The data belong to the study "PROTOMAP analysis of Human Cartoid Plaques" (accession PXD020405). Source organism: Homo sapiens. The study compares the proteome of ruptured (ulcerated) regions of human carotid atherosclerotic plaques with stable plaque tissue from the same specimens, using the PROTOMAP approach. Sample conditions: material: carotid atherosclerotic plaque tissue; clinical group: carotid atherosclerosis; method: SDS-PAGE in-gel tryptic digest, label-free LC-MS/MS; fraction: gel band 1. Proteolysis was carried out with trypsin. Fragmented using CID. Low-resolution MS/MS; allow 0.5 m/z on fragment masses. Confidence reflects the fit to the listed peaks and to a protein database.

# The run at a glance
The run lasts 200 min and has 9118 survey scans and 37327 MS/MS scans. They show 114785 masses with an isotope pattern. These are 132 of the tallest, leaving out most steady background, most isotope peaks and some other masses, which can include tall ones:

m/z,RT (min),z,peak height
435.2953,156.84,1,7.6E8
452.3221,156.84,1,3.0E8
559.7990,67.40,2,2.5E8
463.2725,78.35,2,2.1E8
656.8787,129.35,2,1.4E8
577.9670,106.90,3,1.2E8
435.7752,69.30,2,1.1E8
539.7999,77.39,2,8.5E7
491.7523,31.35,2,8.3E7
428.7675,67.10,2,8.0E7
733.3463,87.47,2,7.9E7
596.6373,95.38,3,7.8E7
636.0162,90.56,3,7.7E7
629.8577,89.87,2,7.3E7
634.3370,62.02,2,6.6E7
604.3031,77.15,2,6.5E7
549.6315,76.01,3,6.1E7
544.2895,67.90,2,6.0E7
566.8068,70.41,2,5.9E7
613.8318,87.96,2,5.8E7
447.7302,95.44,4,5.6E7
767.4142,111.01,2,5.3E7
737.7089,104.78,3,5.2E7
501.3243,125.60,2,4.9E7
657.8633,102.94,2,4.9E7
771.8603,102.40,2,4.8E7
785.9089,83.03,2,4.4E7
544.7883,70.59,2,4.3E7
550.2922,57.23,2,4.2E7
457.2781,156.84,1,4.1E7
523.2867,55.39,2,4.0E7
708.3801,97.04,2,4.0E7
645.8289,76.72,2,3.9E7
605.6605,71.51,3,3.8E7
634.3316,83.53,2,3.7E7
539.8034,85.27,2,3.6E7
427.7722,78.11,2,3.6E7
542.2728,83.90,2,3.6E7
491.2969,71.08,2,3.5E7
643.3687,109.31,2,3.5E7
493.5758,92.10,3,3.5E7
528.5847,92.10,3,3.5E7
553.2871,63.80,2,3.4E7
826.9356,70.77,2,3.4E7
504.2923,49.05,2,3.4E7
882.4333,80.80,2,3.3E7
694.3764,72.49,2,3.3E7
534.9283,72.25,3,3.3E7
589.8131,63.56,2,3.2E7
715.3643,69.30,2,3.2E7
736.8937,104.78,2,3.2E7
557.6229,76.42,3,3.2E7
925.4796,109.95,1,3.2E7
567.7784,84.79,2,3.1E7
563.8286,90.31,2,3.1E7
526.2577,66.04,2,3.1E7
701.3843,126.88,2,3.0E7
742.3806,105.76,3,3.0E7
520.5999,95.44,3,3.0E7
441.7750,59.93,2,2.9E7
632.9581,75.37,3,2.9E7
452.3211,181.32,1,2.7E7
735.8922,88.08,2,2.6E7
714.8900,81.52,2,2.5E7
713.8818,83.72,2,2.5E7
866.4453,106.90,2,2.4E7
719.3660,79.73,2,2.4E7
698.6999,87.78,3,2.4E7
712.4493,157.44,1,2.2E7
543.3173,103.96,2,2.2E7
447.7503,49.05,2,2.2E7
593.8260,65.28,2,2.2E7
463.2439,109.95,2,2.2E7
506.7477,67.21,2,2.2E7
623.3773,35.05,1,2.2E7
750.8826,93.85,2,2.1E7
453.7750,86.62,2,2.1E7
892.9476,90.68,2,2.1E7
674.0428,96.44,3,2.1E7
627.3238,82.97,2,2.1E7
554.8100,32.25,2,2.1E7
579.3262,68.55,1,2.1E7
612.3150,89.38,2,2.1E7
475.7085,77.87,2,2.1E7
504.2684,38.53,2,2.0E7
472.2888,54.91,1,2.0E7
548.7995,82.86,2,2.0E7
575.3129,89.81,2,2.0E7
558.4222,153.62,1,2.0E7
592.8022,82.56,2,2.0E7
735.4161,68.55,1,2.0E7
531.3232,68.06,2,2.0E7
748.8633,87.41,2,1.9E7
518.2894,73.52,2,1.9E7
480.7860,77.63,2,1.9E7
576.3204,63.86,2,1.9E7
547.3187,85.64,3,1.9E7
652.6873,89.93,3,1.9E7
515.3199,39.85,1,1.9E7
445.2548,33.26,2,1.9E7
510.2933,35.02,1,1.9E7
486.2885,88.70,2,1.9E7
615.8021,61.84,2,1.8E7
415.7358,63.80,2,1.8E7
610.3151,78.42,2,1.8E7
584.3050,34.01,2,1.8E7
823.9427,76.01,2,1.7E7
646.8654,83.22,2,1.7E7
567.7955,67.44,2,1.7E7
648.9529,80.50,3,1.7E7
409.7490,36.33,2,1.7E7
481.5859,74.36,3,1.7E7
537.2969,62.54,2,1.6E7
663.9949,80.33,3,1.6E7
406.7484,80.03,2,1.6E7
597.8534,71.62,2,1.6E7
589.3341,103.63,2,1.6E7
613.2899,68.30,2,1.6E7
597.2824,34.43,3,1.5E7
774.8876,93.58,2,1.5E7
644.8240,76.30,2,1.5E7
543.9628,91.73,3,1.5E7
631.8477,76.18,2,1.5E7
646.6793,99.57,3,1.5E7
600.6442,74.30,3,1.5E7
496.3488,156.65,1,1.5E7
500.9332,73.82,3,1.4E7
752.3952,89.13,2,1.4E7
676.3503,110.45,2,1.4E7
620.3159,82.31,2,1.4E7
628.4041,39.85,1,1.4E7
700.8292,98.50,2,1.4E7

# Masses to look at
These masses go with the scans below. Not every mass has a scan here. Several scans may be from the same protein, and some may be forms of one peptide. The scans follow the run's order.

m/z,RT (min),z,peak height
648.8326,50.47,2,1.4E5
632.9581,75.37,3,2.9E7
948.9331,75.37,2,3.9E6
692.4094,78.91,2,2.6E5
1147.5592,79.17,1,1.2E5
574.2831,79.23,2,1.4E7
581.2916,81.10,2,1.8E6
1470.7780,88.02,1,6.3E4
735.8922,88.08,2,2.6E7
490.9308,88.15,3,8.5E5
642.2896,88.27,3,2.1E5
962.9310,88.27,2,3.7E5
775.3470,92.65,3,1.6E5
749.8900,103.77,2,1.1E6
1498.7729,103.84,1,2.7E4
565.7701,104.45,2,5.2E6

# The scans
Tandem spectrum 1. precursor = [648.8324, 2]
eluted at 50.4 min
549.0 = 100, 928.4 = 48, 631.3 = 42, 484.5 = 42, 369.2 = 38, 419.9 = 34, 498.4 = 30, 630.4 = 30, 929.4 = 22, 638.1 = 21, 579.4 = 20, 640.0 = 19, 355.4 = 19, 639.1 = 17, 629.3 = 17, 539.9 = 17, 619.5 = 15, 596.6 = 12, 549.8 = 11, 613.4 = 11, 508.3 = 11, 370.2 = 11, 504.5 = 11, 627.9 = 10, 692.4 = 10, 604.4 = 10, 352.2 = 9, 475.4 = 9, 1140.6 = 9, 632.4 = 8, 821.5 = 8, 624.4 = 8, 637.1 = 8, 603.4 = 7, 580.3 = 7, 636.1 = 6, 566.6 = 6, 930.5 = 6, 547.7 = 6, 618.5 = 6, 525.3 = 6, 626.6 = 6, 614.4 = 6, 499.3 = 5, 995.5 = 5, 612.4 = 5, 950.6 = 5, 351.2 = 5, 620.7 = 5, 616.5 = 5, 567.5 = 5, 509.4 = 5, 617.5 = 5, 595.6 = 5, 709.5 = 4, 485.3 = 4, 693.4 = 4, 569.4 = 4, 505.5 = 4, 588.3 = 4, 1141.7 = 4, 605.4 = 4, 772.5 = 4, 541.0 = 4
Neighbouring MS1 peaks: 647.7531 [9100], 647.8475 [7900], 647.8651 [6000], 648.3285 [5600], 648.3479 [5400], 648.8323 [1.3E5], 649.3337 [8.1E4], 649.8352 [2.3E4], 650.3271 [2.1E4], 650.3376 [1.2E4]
Interpretation: AEEEELARPPR
Confidence in the match: 99%
Other candidates: none in contention
Protein: Latent-transforming growth factor beta-binding protein 2 (LTBP2, Q14767)
Peak annotations: 351.2: y3-H2O, 352.2: y3-NH3, 355.4: y6²⁺, 369.2: y3, 370.2: y3 M+1, 419.9: y7²⁺, 475.4: y8-H2O²⁺, 484.5: y8²⁺, 508.3: y4-NH3, 509.4: y4-NH3 M+1, 525.3: y4, 539.9: y9-H2O²⁺, 549.0: y9²⁺, 579.4: y5-NH3, 580.3: y5-NH3 M+1, 588.3: b5, 596.6: y5, 613.4: y10²⁺, 640.0: p-H2O²⁺, 692.4: y6-NH3, 693.4: y6-NH3 M+1, 709.5: y6, 772.5: b7, 821.5: y7-NH3, 928.4: b8, 929.4: b8 M+1, 950.6: y8-NH3

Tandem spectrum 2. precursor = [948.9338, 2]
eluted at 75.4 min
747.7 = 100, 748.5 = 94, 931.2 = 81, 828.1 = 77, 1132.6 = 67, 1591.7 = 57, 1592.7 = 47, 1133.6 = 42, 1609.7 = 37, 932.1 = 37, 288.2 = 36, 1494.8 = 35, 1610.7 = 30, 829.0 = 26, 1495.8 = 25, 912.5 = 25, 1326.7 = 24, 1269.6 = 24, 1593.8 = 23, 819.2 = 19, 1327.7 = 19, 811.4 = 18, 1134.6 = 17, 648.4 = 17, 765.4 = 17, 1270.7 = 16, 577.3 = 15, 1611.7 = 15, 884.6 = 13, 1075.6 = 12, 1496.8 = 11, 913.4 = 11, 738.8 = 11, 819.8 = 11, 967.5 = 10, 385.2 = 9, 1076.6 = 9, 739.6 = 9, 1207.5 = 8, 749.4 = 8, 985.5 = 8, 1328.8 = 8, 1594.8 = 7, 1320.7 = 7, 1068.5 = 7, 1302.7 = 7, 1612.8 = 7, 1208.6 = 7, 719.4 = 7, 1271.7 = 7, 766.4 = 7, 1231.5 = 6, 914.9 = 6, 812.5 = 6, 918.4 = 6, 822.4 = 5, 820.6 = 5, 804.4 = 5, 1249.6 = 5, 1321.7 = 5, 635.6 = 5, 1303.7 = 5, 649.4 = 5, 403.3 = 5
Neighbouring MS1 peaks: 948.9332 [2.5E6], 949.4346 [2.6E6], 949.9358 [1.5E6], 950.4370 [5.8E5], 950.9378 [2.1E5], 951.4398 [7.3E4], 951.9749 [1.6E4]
Interpretation: EIC[Carbamidomethyl]PAGHGYTYASSDIR
Confidence in the match: 99%
Other candidates: none in contention
Protein: Latent-transforming growth factor beta-binding protein 2 (LTBP2, Q14767)
Peak annotations: 288.2: y2, 385.2: b3-H2O, 577.3: y5, 635.6: y11²⁺, 648.4: y6, 649.4: y6 M+1, 747.7: y14²⁺ or b14²⁺, 765.4: b7, 766.4: b7 M+1, 804.4: b8-H2O, 811.4: y7, 812.5: y7 M+1, 822.4: b8, 828.1: y15²⁺, 884.6: y16²⁺, 912.5: y8, 913.4: y8 M+1, 967.5: b9-H2O, 985.5: b9, 1068.5: b10-H2O, 1075.6: y9, 1076.6: y9 M+1, 1132.6: y10, 1133.6: y10 M+1, 1231.5: b11-H2O, 1249.6: b11, 1269.6: y11, 1270.7: y11 M+1, 1302.7: b12-H2O, 1303.7: b12-H2O M+1, 1320.7: b12, 1321.7: b12 M+1, 1326.7: y12, 1327.7: y12 M+1, 1494.8: y14, 1495.8: y14 M+1, 1591.7: b15-H2O, 1592.7: b15-H2O M+1, 1609.7: b15, 1610.7: b15 M+1

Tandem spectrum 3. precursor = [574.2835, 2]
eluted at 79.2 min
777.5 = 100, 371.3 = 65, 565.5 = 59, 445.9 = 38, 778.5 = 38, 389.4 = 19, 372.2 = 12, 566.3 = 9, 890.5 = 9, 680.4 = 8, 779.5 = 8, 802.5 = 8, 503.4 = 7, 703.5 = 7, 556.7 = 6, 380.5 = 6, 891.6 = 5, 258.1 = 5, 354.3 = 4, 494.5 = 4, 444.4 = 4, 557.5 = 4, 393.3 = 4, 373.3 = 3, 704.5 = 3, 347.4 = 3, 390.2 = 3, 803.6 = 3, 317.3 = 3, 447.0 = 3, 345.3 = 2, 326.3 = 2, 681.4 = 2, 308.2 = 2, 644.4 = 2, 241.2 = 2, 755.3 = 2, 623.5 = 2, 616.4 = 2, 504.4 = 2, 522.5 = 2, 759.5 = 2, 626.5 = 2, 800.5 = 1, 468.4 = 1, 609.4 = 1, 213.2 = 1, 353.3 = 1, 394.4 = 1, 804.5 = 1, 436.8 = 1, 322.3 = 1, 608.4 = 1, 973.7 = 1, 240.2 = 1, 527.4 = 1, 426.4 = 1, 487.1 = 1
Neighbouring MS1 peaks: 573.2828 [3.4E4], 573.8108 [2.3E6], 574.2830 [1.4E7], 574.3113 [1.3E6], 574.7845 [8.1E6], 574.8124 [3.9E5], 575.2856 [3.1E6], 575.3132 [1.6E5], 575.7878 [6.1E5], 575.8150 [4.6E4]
Interpretation: C[Carbamidomethyl]PLPGTEAFR
Confidence in the match: 99%
Other candidates: none in contention
Protein: Latent-transforming growth factor beta-binding protein 2 (LTBP2, Q14767)
Peak annotations: 258.1: b2, 371.3: b3, 372.2: b3 M+1, 389.4: y7²⁺, 393.3: y3, 394.4: y3 M+1, 445.9: y8²⁺, 494.5: y9²⁺, 565.5: p-H2O²⁺, 680.4: y6, 681.4: y6 M+1, 755.3: b7, 777.5: y7, 778.5: y7 M+1, 890.5: y8, 891.6: y8 M+1

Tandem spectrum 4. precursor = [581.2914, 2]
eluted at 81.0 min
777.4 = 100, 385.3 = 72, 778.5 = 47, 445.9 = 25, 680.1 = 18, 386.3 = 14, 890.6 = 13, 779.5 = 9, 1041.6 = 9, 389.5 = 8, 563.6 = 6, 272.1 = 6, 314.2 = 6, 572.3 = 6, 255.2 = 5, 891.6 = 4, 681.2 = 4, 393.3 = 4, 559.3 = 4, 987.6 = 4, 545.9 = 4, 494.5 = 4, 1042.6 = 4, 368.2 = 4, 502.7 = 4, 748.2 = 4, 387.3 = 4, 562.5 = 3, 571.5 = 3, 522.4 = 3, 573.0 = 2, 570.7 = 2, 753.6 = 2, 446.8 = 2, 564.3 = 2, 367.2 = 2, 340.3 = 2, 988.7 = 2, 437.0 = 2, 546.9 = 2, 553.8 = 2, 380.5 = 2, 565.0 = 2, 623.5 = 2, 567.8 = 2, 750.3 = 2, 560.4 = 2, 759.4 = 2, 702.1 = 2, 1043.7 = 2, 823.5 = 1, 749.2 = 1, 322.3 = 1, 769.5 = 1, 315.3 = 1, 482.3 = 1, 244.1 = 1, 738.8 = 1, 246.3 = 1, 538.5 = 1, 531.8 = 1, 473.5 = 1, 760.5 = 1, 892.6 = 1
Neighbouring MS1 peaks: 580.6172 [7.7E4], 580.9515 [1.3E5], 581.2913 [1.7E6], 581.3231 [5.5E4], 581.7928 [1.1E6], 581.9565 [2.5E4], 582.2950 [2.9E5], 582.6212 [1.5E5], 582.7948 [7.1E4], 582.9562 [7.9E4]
Against scan 3, the neutral mass is about 14.02 Da heavier. Recurring here: scan 3's y3, y7, y7²⁺, y8 and y8²⁺. Shifted by that mass: that scan's b2 to 272.1, b3 to 385.3.
Interpretation: C[Propionamide]PLPGTEAFR
Confidence in the match: 90%
Other candidates: none in contention
Protein: Latent-transforming growth factor beta-binding protein 2 (LTBP2, Q14767)
Peak annotations: 255.2: b2-NH3, 272.1: b2, 367.2: b3-H2O, 368.2: b3-NH3, 385.3: b3, 386.3: b3 M+1, 389.5: y7²⁺, 393.3: y3, 445.9: y8²⁺, 522.4: y4, 777.4: y7, 778.5: y7 M+1, 890.6: y8, 891.6: y8 M+1

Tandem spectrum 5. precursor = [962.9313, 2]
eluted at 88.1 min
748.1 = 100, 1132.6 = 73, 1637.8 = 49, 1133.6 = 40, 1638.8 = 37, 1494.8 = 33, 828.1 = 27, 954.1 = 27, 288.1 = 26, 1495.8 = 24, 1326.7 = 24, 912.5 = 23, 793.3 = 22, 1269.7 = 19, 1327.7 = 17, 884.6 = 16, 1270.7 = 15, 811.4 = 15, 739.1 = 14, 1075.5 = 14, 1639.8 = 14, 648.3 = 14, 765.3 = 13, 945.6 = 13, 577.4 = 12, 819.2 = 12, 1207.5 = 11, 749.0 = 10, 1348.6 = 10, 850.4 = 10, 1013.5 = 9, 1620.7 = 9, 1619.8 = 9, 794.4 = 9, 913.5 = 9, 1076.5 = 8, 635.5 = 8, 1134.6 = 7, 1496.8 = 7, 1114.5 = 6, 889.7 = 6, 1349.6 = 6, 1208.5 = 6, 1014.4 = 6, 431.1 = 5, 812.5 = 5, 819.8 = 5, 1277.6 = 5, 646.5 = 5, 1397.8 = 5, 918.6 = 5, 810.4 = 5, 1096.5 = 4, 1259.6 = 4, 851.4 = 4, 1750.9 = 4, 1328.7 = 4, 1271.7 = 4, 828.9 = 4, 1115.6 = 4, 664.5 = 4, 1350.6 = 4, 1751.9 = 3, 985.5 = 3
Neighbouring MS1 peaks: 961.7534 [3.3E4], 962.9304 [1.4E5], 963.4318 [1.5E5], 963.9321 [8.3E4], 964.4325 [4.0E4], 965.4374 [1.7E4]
Compared with scan 2, the neutral mass is about 27.99 Da heavier. Recurring here: scan 2's y9, y10, y11, y11²⁺, y12, y14, y15²⁺ and y16²⁺. Moved by the same mass: scan 2's b7 to 793.3, b8 to 850.4, b9 to 1013.5, b11 to 1277.6, b12 to 1348.6.
Interpretation: [Formyl]-EIC[Carbamidomethyl]PAGHGYTYASSDIR
Confidence in the match: 85%
Other candidates: none in contention
Protein: Latent-transforming growth factor beta-binding protein 2 (LTBP2, Q14767)
Peak annotations: 288.1: y2, 431.1: b3, 577.4: y5, 635.5: y11²⁺, 648.3: y6, 739.1: y14-H2O²⁺, 748.1: y14²⁺, 765.3: a7, 793.3: b7, 811.4: y7, 812.5: y7 M+1, 828.1: y15²⁺, 850.4: b8, 851.4: b8 M+1, 884.6: y16²⁺, 912.5: y8, 913.5: y8 M+1, 954.1: p-H2O²⁺, 985.5: a9, 1013.5: b9, 1014.4: b9 M+1, 1075.5: y9, 1076.5: y9 M+1, 1096.5: b10-H2O, 1132.6: y10, 1133.6: y10 M+1, 1259.6: b11-H2O, 1269.7: y11, 1270.7: y11 M+1, 1277.6: b11, 1326.7: y12, 1327.7: y12 M+1, 1348.6: b12, 1349.6: b12 M+1, 1397.8: y13, 1494.8: y14, 1495.8: y14 M+1, 1619.8: b15-H2O, 1620.7: b15-H2O M+1, 1637.8: b15, 1638.8: b15 M+1

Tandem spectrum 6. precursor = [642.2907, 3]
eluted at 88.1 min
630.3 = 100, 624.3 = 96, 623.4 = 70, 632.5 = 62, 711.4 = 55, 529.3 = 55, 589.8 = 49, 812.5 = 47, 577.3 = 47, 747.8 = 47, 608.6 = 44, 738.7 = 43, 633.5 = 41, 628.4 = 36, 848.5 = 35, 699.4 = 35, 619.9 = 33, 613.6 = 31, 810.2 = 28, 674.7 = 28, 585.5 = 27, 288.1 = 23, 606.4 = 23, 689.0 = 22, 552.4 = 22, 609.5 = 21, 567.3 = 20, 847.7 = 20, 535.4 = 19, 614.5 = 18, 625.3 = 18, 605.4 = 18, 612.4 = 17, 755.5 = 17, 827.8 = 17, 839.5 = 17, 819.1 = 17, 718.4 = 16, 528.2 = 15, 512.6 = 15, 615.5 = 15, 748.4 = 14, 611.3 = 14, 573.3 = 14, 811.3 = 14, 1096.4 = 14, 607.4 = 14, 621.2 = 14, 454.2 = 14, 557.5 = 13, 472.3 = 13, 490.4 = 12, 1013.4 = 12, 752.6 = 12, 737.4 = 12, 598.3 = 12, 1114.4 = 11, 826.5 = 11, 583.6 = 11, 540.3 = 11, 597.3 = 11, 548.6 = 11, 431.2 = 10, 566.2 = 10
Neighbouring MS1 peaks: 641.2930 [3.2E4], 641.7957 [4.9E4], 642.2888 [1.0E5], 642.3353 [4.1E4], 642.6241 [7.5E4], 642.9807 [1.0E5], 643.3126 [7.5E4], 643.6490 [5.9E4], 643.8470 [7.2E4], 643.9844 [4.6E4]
The same neutral mass as scan 5, at another charge and at about the same time. The peaks in common include scan 5's b3, b9, y2, y5, y14²⁺ and y15²⁺.
Interpretation: [Formyl]-EIC[Carbamidomethyl]PAGHGYTYASSDIR
Confidence in the match: 85%
Other candidates: none in contention
Protein: Latent-transforming growth factor beta-binding protein 2 (LTBP2, Q14767)
Peak annotations: 288.1: y2, 431.2: b3, 472.3: y4-H2O, 490.4: y4, 528.2: b4, 552.4: y15³⁺, 567.3: y10²⁺, 577.3: y5, 630.3: b11-H2O²⁺ or y6-H2O, 674.7: b12²⁺, 699.4: y13²⁺, 718.4: b13²⁺, 747.8: y14²⁺, 827.8: y15²⁺, 1013.4: b9, 1114.4: b10

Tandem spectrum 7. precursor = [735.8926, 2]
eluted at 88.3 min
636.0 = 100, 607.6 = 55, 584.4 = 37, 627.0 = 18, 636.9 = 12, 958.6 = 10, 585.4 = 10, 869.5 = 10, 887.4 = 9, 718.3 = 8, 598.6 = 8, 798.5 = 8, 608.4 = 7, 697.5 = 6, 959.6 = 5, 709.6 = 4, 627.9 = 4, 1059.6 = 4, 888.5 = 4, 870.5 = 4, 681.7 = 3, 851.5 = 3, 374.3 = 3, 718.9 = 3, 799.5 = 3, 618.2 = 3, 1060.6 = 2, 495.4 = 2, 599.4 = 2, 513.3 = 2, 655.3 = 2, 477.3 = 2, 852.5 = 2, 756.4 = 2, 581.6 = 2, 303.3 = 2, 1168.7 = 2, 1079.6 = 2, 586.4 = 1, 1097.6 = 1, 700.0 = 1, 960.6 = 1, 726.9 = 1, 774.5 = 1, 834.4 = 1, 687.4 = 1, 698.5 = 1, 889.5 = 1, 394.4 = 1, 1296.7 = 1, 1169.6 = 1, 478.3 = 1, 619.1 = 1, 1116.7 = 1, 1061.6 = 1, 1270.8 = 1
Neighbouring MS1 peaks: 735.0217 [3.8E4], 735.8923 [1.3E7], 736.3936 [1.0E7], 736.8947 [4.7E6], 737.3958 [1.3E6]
Interpretation: SLGPGTC[Carbamidomethyl]TLPLAQR
Confidence in the match: 99%
Other candidates: none in contention
Protein: Latent-transforming growth factor beta-binding protein 2 (LTBP2, Q14767)
Peak annotations: 374.3: y3, 495.4: b6-H2O, 513.3: b6, 584.4: y5, 585.4: y5 M+1, 598.6: y11-H2O²⁺, 607.6: y11²⁺, 627.0: y12-H2O²⁺, 636.0: y12²⁺, 655.3: b7-H2O, 697.5: y6, 698.5: y6 M+1, 798.5: y7, 799.5: y7 M+1, 869.5: b9-H2O, 870.5: b9-H2O M+1, 887.4: b9, 888.5: b9 M+1, 958.6: y8, 959.6: y8 M+1, 1059.6: y9, 1060.6: y9 M+1, 1097.6: b11, 1168.7: b12, 1169.6: b12 M+1, 1296.7: b13

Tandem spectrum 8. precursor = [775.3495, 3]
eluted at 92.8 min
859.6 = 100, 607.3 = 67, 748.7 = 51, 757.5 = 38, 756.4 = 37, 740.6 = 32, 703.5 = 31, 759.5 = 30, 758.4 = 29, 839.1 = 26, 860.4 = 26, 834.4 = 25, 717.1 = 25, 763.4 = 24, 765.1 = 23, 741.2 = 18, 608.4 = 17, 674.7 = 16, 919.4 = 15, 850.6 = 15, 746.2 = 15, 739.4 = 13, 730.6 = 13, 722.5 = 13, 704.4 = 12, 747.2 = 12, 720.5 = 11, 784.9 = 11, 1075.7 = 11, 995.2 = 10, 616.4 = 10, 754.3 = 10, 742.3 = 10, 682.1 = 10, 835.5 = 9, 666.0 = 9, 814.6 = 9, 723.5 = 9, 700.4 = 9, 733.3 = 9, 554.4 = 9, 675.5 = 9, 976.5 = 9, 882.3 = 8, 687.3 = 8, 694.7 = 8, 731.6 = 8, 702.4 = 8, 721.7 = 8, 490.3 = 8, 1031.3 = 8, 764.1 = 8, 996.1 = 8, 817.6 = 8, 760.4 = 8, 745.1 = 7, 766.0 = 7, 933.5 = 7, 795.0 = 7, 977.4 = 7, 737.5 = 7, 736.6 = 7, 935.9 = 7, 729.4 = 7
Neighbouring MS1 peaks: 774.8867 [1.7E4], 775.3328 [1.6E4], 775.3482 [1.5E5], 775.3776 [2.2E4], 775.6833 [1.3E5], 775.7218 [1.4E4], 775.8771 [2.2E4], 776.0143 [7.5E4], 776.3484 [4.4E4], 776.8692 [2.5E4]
Interpretation: C[Propionamide]AAGATNVC[Carbamidomethyl]GPGTC[Carbamidomethyl]VNLPDGYR
Confidence in the match: 35%
Other candidates: none in contention
Protein: Latent-transforming growth factor beta-binding protein 2 (LTBP2, Q14767), if the peptide is right
Peak annotations: 607.3: y5, 608.4: y5 M+1, 616.4: b13²⁺, 703.5: y13²⁺, 720.5: y6, 759.5: b8, 760.4: b8 M+1, 834.4: y7, 835.5: y7 M+1, 859.6: b17²⁺, 919.4: b9, 933.5: y8, 976.5: b10, 1075.7: y21²⁺ or b21²⁺

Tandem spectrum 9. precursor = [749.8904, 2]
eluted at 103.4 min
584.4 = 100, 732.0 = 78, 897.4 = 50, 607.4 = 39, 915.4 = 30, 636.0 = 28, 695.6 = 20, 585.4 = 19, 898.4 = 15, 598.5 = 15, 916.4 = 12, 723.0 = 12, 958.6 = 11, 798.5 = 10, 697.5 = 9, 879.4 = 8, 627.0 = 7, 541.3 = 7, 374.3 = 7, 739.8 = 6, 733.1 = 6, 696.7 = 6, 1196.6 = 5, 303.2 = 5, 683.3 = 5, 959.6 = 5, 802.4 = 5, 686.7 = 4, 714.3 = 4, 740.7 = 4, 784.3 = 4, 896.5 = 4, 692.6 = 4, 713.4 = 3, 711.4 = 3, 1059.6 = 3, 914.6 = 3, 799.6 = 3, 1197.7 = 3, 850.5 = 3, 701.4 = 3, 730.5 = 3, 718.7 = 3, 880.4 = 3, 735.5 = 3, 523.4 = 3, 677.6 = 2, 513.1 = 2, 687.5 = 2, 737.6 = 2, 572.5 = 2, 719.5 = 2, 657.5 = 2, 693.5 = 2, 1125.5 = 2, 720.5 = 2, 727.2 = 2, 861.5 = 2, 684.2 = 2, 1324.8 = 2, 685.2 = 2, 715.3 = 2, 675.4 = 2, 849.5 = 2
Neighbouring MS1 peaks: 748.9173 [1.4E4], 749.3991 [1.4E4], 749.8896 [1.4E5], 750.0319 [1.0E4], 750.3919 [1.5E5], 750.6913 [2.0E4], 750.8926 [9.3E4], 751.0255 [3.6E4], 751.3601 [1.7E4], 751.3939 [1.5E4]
Against scan 7, this peptide measures about 28.00 Da heavier. Recurring here: that scan's y3, y5, y6, y7, y8, y9, y11²⁺ and y12²⁺. Shifted by that mass: scan 7's b6 to 541.3, b9 to 915.4, b11 to 1125.5.
Interpretation: [Formyl]-SLGPGTC[Carbamidomethyl]TLPLAQR
Confidence in the match: 85%
Other candidates: none in contention
Protein: Latent-transforming growth factor beta-binding protein 2 (LTBP2, Q14767)
Peak annotations: 303.2: y2, 374.3: y3, 523.4: b6-H2O, 541.3: b6, 584.4: y5, 585.4: y5 M+1, 598.5: y11-H2O²⁺, 607.4: y11²⁺, 636.0: y12²⁺, 683.3: b7-H2O, 684.2: b7-H2O M+1, 692.6: y13²⁺, 697.5: y6, 701.4: b7, 784.3: b8-H2O, 798.5: y7, 799.6: y7 M+1, 802.4: b8, 897.4: b9-H2O, 898.4: b9-H2O M+1, 915.4: b9, 916.4: b9 M+1, 958.6: y8, 959.6: y8 M+1, 1059.6: y9, 1125.5: b11

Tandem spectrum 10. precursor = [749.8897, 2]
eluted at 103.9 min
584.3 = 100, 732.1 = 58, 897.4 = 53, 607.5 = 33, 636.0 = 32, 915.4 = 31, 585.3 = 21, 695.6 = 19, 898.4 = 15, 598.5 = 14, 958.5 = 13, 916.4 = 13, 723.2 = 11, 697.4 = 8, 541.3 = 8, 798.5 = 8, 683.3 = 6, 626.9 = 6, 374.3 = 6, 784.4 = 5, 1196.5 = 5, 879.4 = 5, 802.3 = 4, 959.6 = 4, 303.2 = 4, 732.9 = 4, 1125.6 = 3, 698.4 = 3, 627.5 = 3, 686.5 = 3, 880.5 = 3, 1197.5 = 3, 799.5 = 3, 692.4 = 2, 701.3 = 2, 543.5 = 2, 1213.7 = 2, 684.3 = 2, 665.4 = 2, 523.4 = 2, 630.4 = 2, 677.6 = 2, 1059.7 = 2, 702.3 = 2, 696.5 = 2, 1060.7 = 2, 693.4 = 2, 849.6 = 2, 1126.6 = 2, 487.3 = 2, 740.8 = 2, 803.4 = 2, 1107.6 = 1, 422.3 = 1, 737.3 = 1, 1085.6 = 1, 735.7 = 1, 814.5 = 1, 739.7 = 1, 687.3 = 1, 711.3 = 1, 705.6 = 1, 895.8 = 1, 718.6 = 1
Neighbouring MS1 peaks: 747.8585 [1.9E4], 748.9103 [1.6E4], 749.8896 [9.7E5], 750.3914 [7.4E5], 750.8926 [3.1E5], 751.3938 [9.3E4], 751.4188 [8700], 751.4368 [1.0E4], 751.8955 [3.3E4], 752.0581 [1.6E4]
The same precursor as scan 9 and at about the same time. The peaks in common include that scan's y3, y5, y6, y7, y8, y11²⁺, y12²⁺ and y13²⁺.
Interpretation: [Formyl]-SLGPGTC[Carbamidomethyl]TLPLAQR
Confidence in the match: 85%
Other candidates: none in contention
Protein: Latent-transforming growth factor beta-binding protein 2 (LTBP2, Q14767)
Peak annotations: 303.2: y2, 374.3: y3, 487.3: y4, 523.4: b6-H2O, 541.3: b6, 584.3: y5, 585.3: y5 M+1, 598.5: y11-H2O²⁺, 607.5: y11²⁺, 626.9: y12-H2O²⁺, 636.0: y12²⁺, 683.3: b7-H2O, 692.4: y13²⁺, 697.4: y6, 698.4: y6 M+1, 701.3: b7, 784.4: b8-H2O, 798.5: y7, 799.5: y7 M+1, 802.3: b8, 803.4: b8 M+1, 897.4: b9-H2O, 898.4: b9-H2O M+1, 915.4: b9, 916.4: b9 M+1, 958.5: y8, 959.6: y8 M+1, 1125.6: b11, 1126.6: b11 M+1, 1213.7: y11

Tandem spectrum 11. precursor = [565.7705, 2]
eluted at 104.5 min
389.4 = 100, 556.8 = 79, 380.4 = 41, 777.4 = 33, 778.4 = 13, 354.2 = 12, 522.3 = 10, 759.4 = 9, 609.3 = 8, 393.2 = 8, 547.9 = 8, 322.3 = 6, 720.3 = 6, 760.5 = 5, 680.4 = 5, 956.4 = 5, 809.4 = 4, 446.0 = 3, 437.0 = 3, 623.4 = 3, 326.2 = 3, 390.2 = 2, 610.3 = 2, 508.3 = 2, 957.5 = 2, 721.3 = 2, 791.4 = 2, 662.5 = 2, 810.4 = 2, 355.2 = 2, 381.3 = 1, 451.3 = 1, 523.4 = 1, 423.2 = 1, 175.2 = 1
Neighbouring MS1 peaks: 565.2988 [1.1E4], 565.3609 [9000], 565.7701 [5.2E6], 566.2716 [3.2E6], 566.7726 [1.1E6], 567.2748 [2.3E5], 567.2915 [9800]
Against scan 3, this peptide measures about 17.03 Da lighter. The peaks in common include scan 3's y3, y6, y7, y7²⁺ and y8²⁺. Moved by the same mass: scan 3's b3 to 354.2.
Interpretation: C[Pyro-carbamidomethyl]PLPGTEAFR
Confidence in the match: 75%
Other candidates: none in contention
Protein: Latent-transforming growth factor beta-binding protein 2 (LTBP2, Q14767), if the peptide is right
Peak annotations: 175.2: y1, 322.3: y2, 326.2: a3, 354.2: b3, 355.2: b3 M+1, 380.4: y7-H2O²⁺, 389.4: y7²⁺, 393.2: y3, 437.0: y8-H2O²⁺, 446.0: y8²⁺, 451.3: b4, 508.3: b5, 522.3: y4, 523.4: y4 M+1, 556.8: p-H2O²⁺, 609.3: b6, 610.3: b6 M+1, 623.4: y5, 680.4: y6, 720.3: b7-H2O, 759.4: y7-H2O, 777.4: y7, 778.4: y7 M+1, 791.4: b8-H2O, 809.4: b8, 810.4: b8 M+1, 956.4: b9, 957.5: b9 M+1

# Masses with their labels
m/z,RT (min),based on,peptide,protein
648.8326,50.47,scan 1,AEEEELARPPR,LTBP2
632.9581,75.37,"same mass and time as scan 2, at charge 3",EIC[Carbamidomethyl]PAGHGYTYASSDIR,LTBP2
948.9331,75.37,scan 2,EIC[Carbamidomethyl]PAGHGYTYASSDIR,LTBP2
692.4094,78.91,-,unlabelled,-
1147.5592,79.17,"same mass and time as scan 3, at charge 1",C[Carbamidomethyl]PLPGTEAFR,LTBP2
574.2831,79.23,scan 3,C[Carbamidomethyl]PLPGTEAFR,LTBP2
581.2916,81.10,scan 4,C[Propionamide]PLPGTEAFR,LTBP2
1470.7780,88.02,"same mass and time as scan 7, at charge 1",SLGPGTC[Carbamidomethyl]TLPLAQR,LTBP2
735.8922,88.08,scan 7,SLGPGTC[Carbamidomethyl]TLPLAQR,LTBP2
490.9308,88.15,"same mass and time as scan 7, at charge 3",SLGPGTC[Carbamidomethyl]TLPLAQR,LTBP2
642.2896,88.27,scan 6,[Formyl]-EIC[Carbamidomethyl]PAGHGYTYASSDIR,LTBP2
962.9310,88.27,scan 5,[Formyl]-EIC[Carbamidomethyl]PAGHGYTYASSDIR,LTBP2
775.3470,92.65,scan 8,C[Propionamide]AAGATNVC[Carbamidomethyl]GPGTC[Carbamidomethyl]VNLPDGYR (only a guess),"LTBP2, if the peptide is right"
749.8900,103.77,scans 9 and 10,[Formyl]-SLGPGTC[Carbamidomethyl]TLPLAQR,LTBP2
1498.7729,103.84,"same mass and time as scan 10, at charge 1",[Formyl]-SLGPGTC[Carbamidomethyl]TLPLAQR,LTBP2
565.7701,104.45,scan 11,C[Pyro-carbamidomethyl]PLPGTEAFR (uncertain),"LTBP2, if the peptide is right"

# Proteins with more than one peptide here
- Scans 1, 2, 3, 4, 5, 6, 7, 9 and 10: 4 peptides of Latent-transforming growth factor beta-binding protein 2 (LTBP2, Q14767). These scans cover residues 677-690, 712-738 and 744-754 of its 1821 residues. Scans 8 and 11 may belong here too.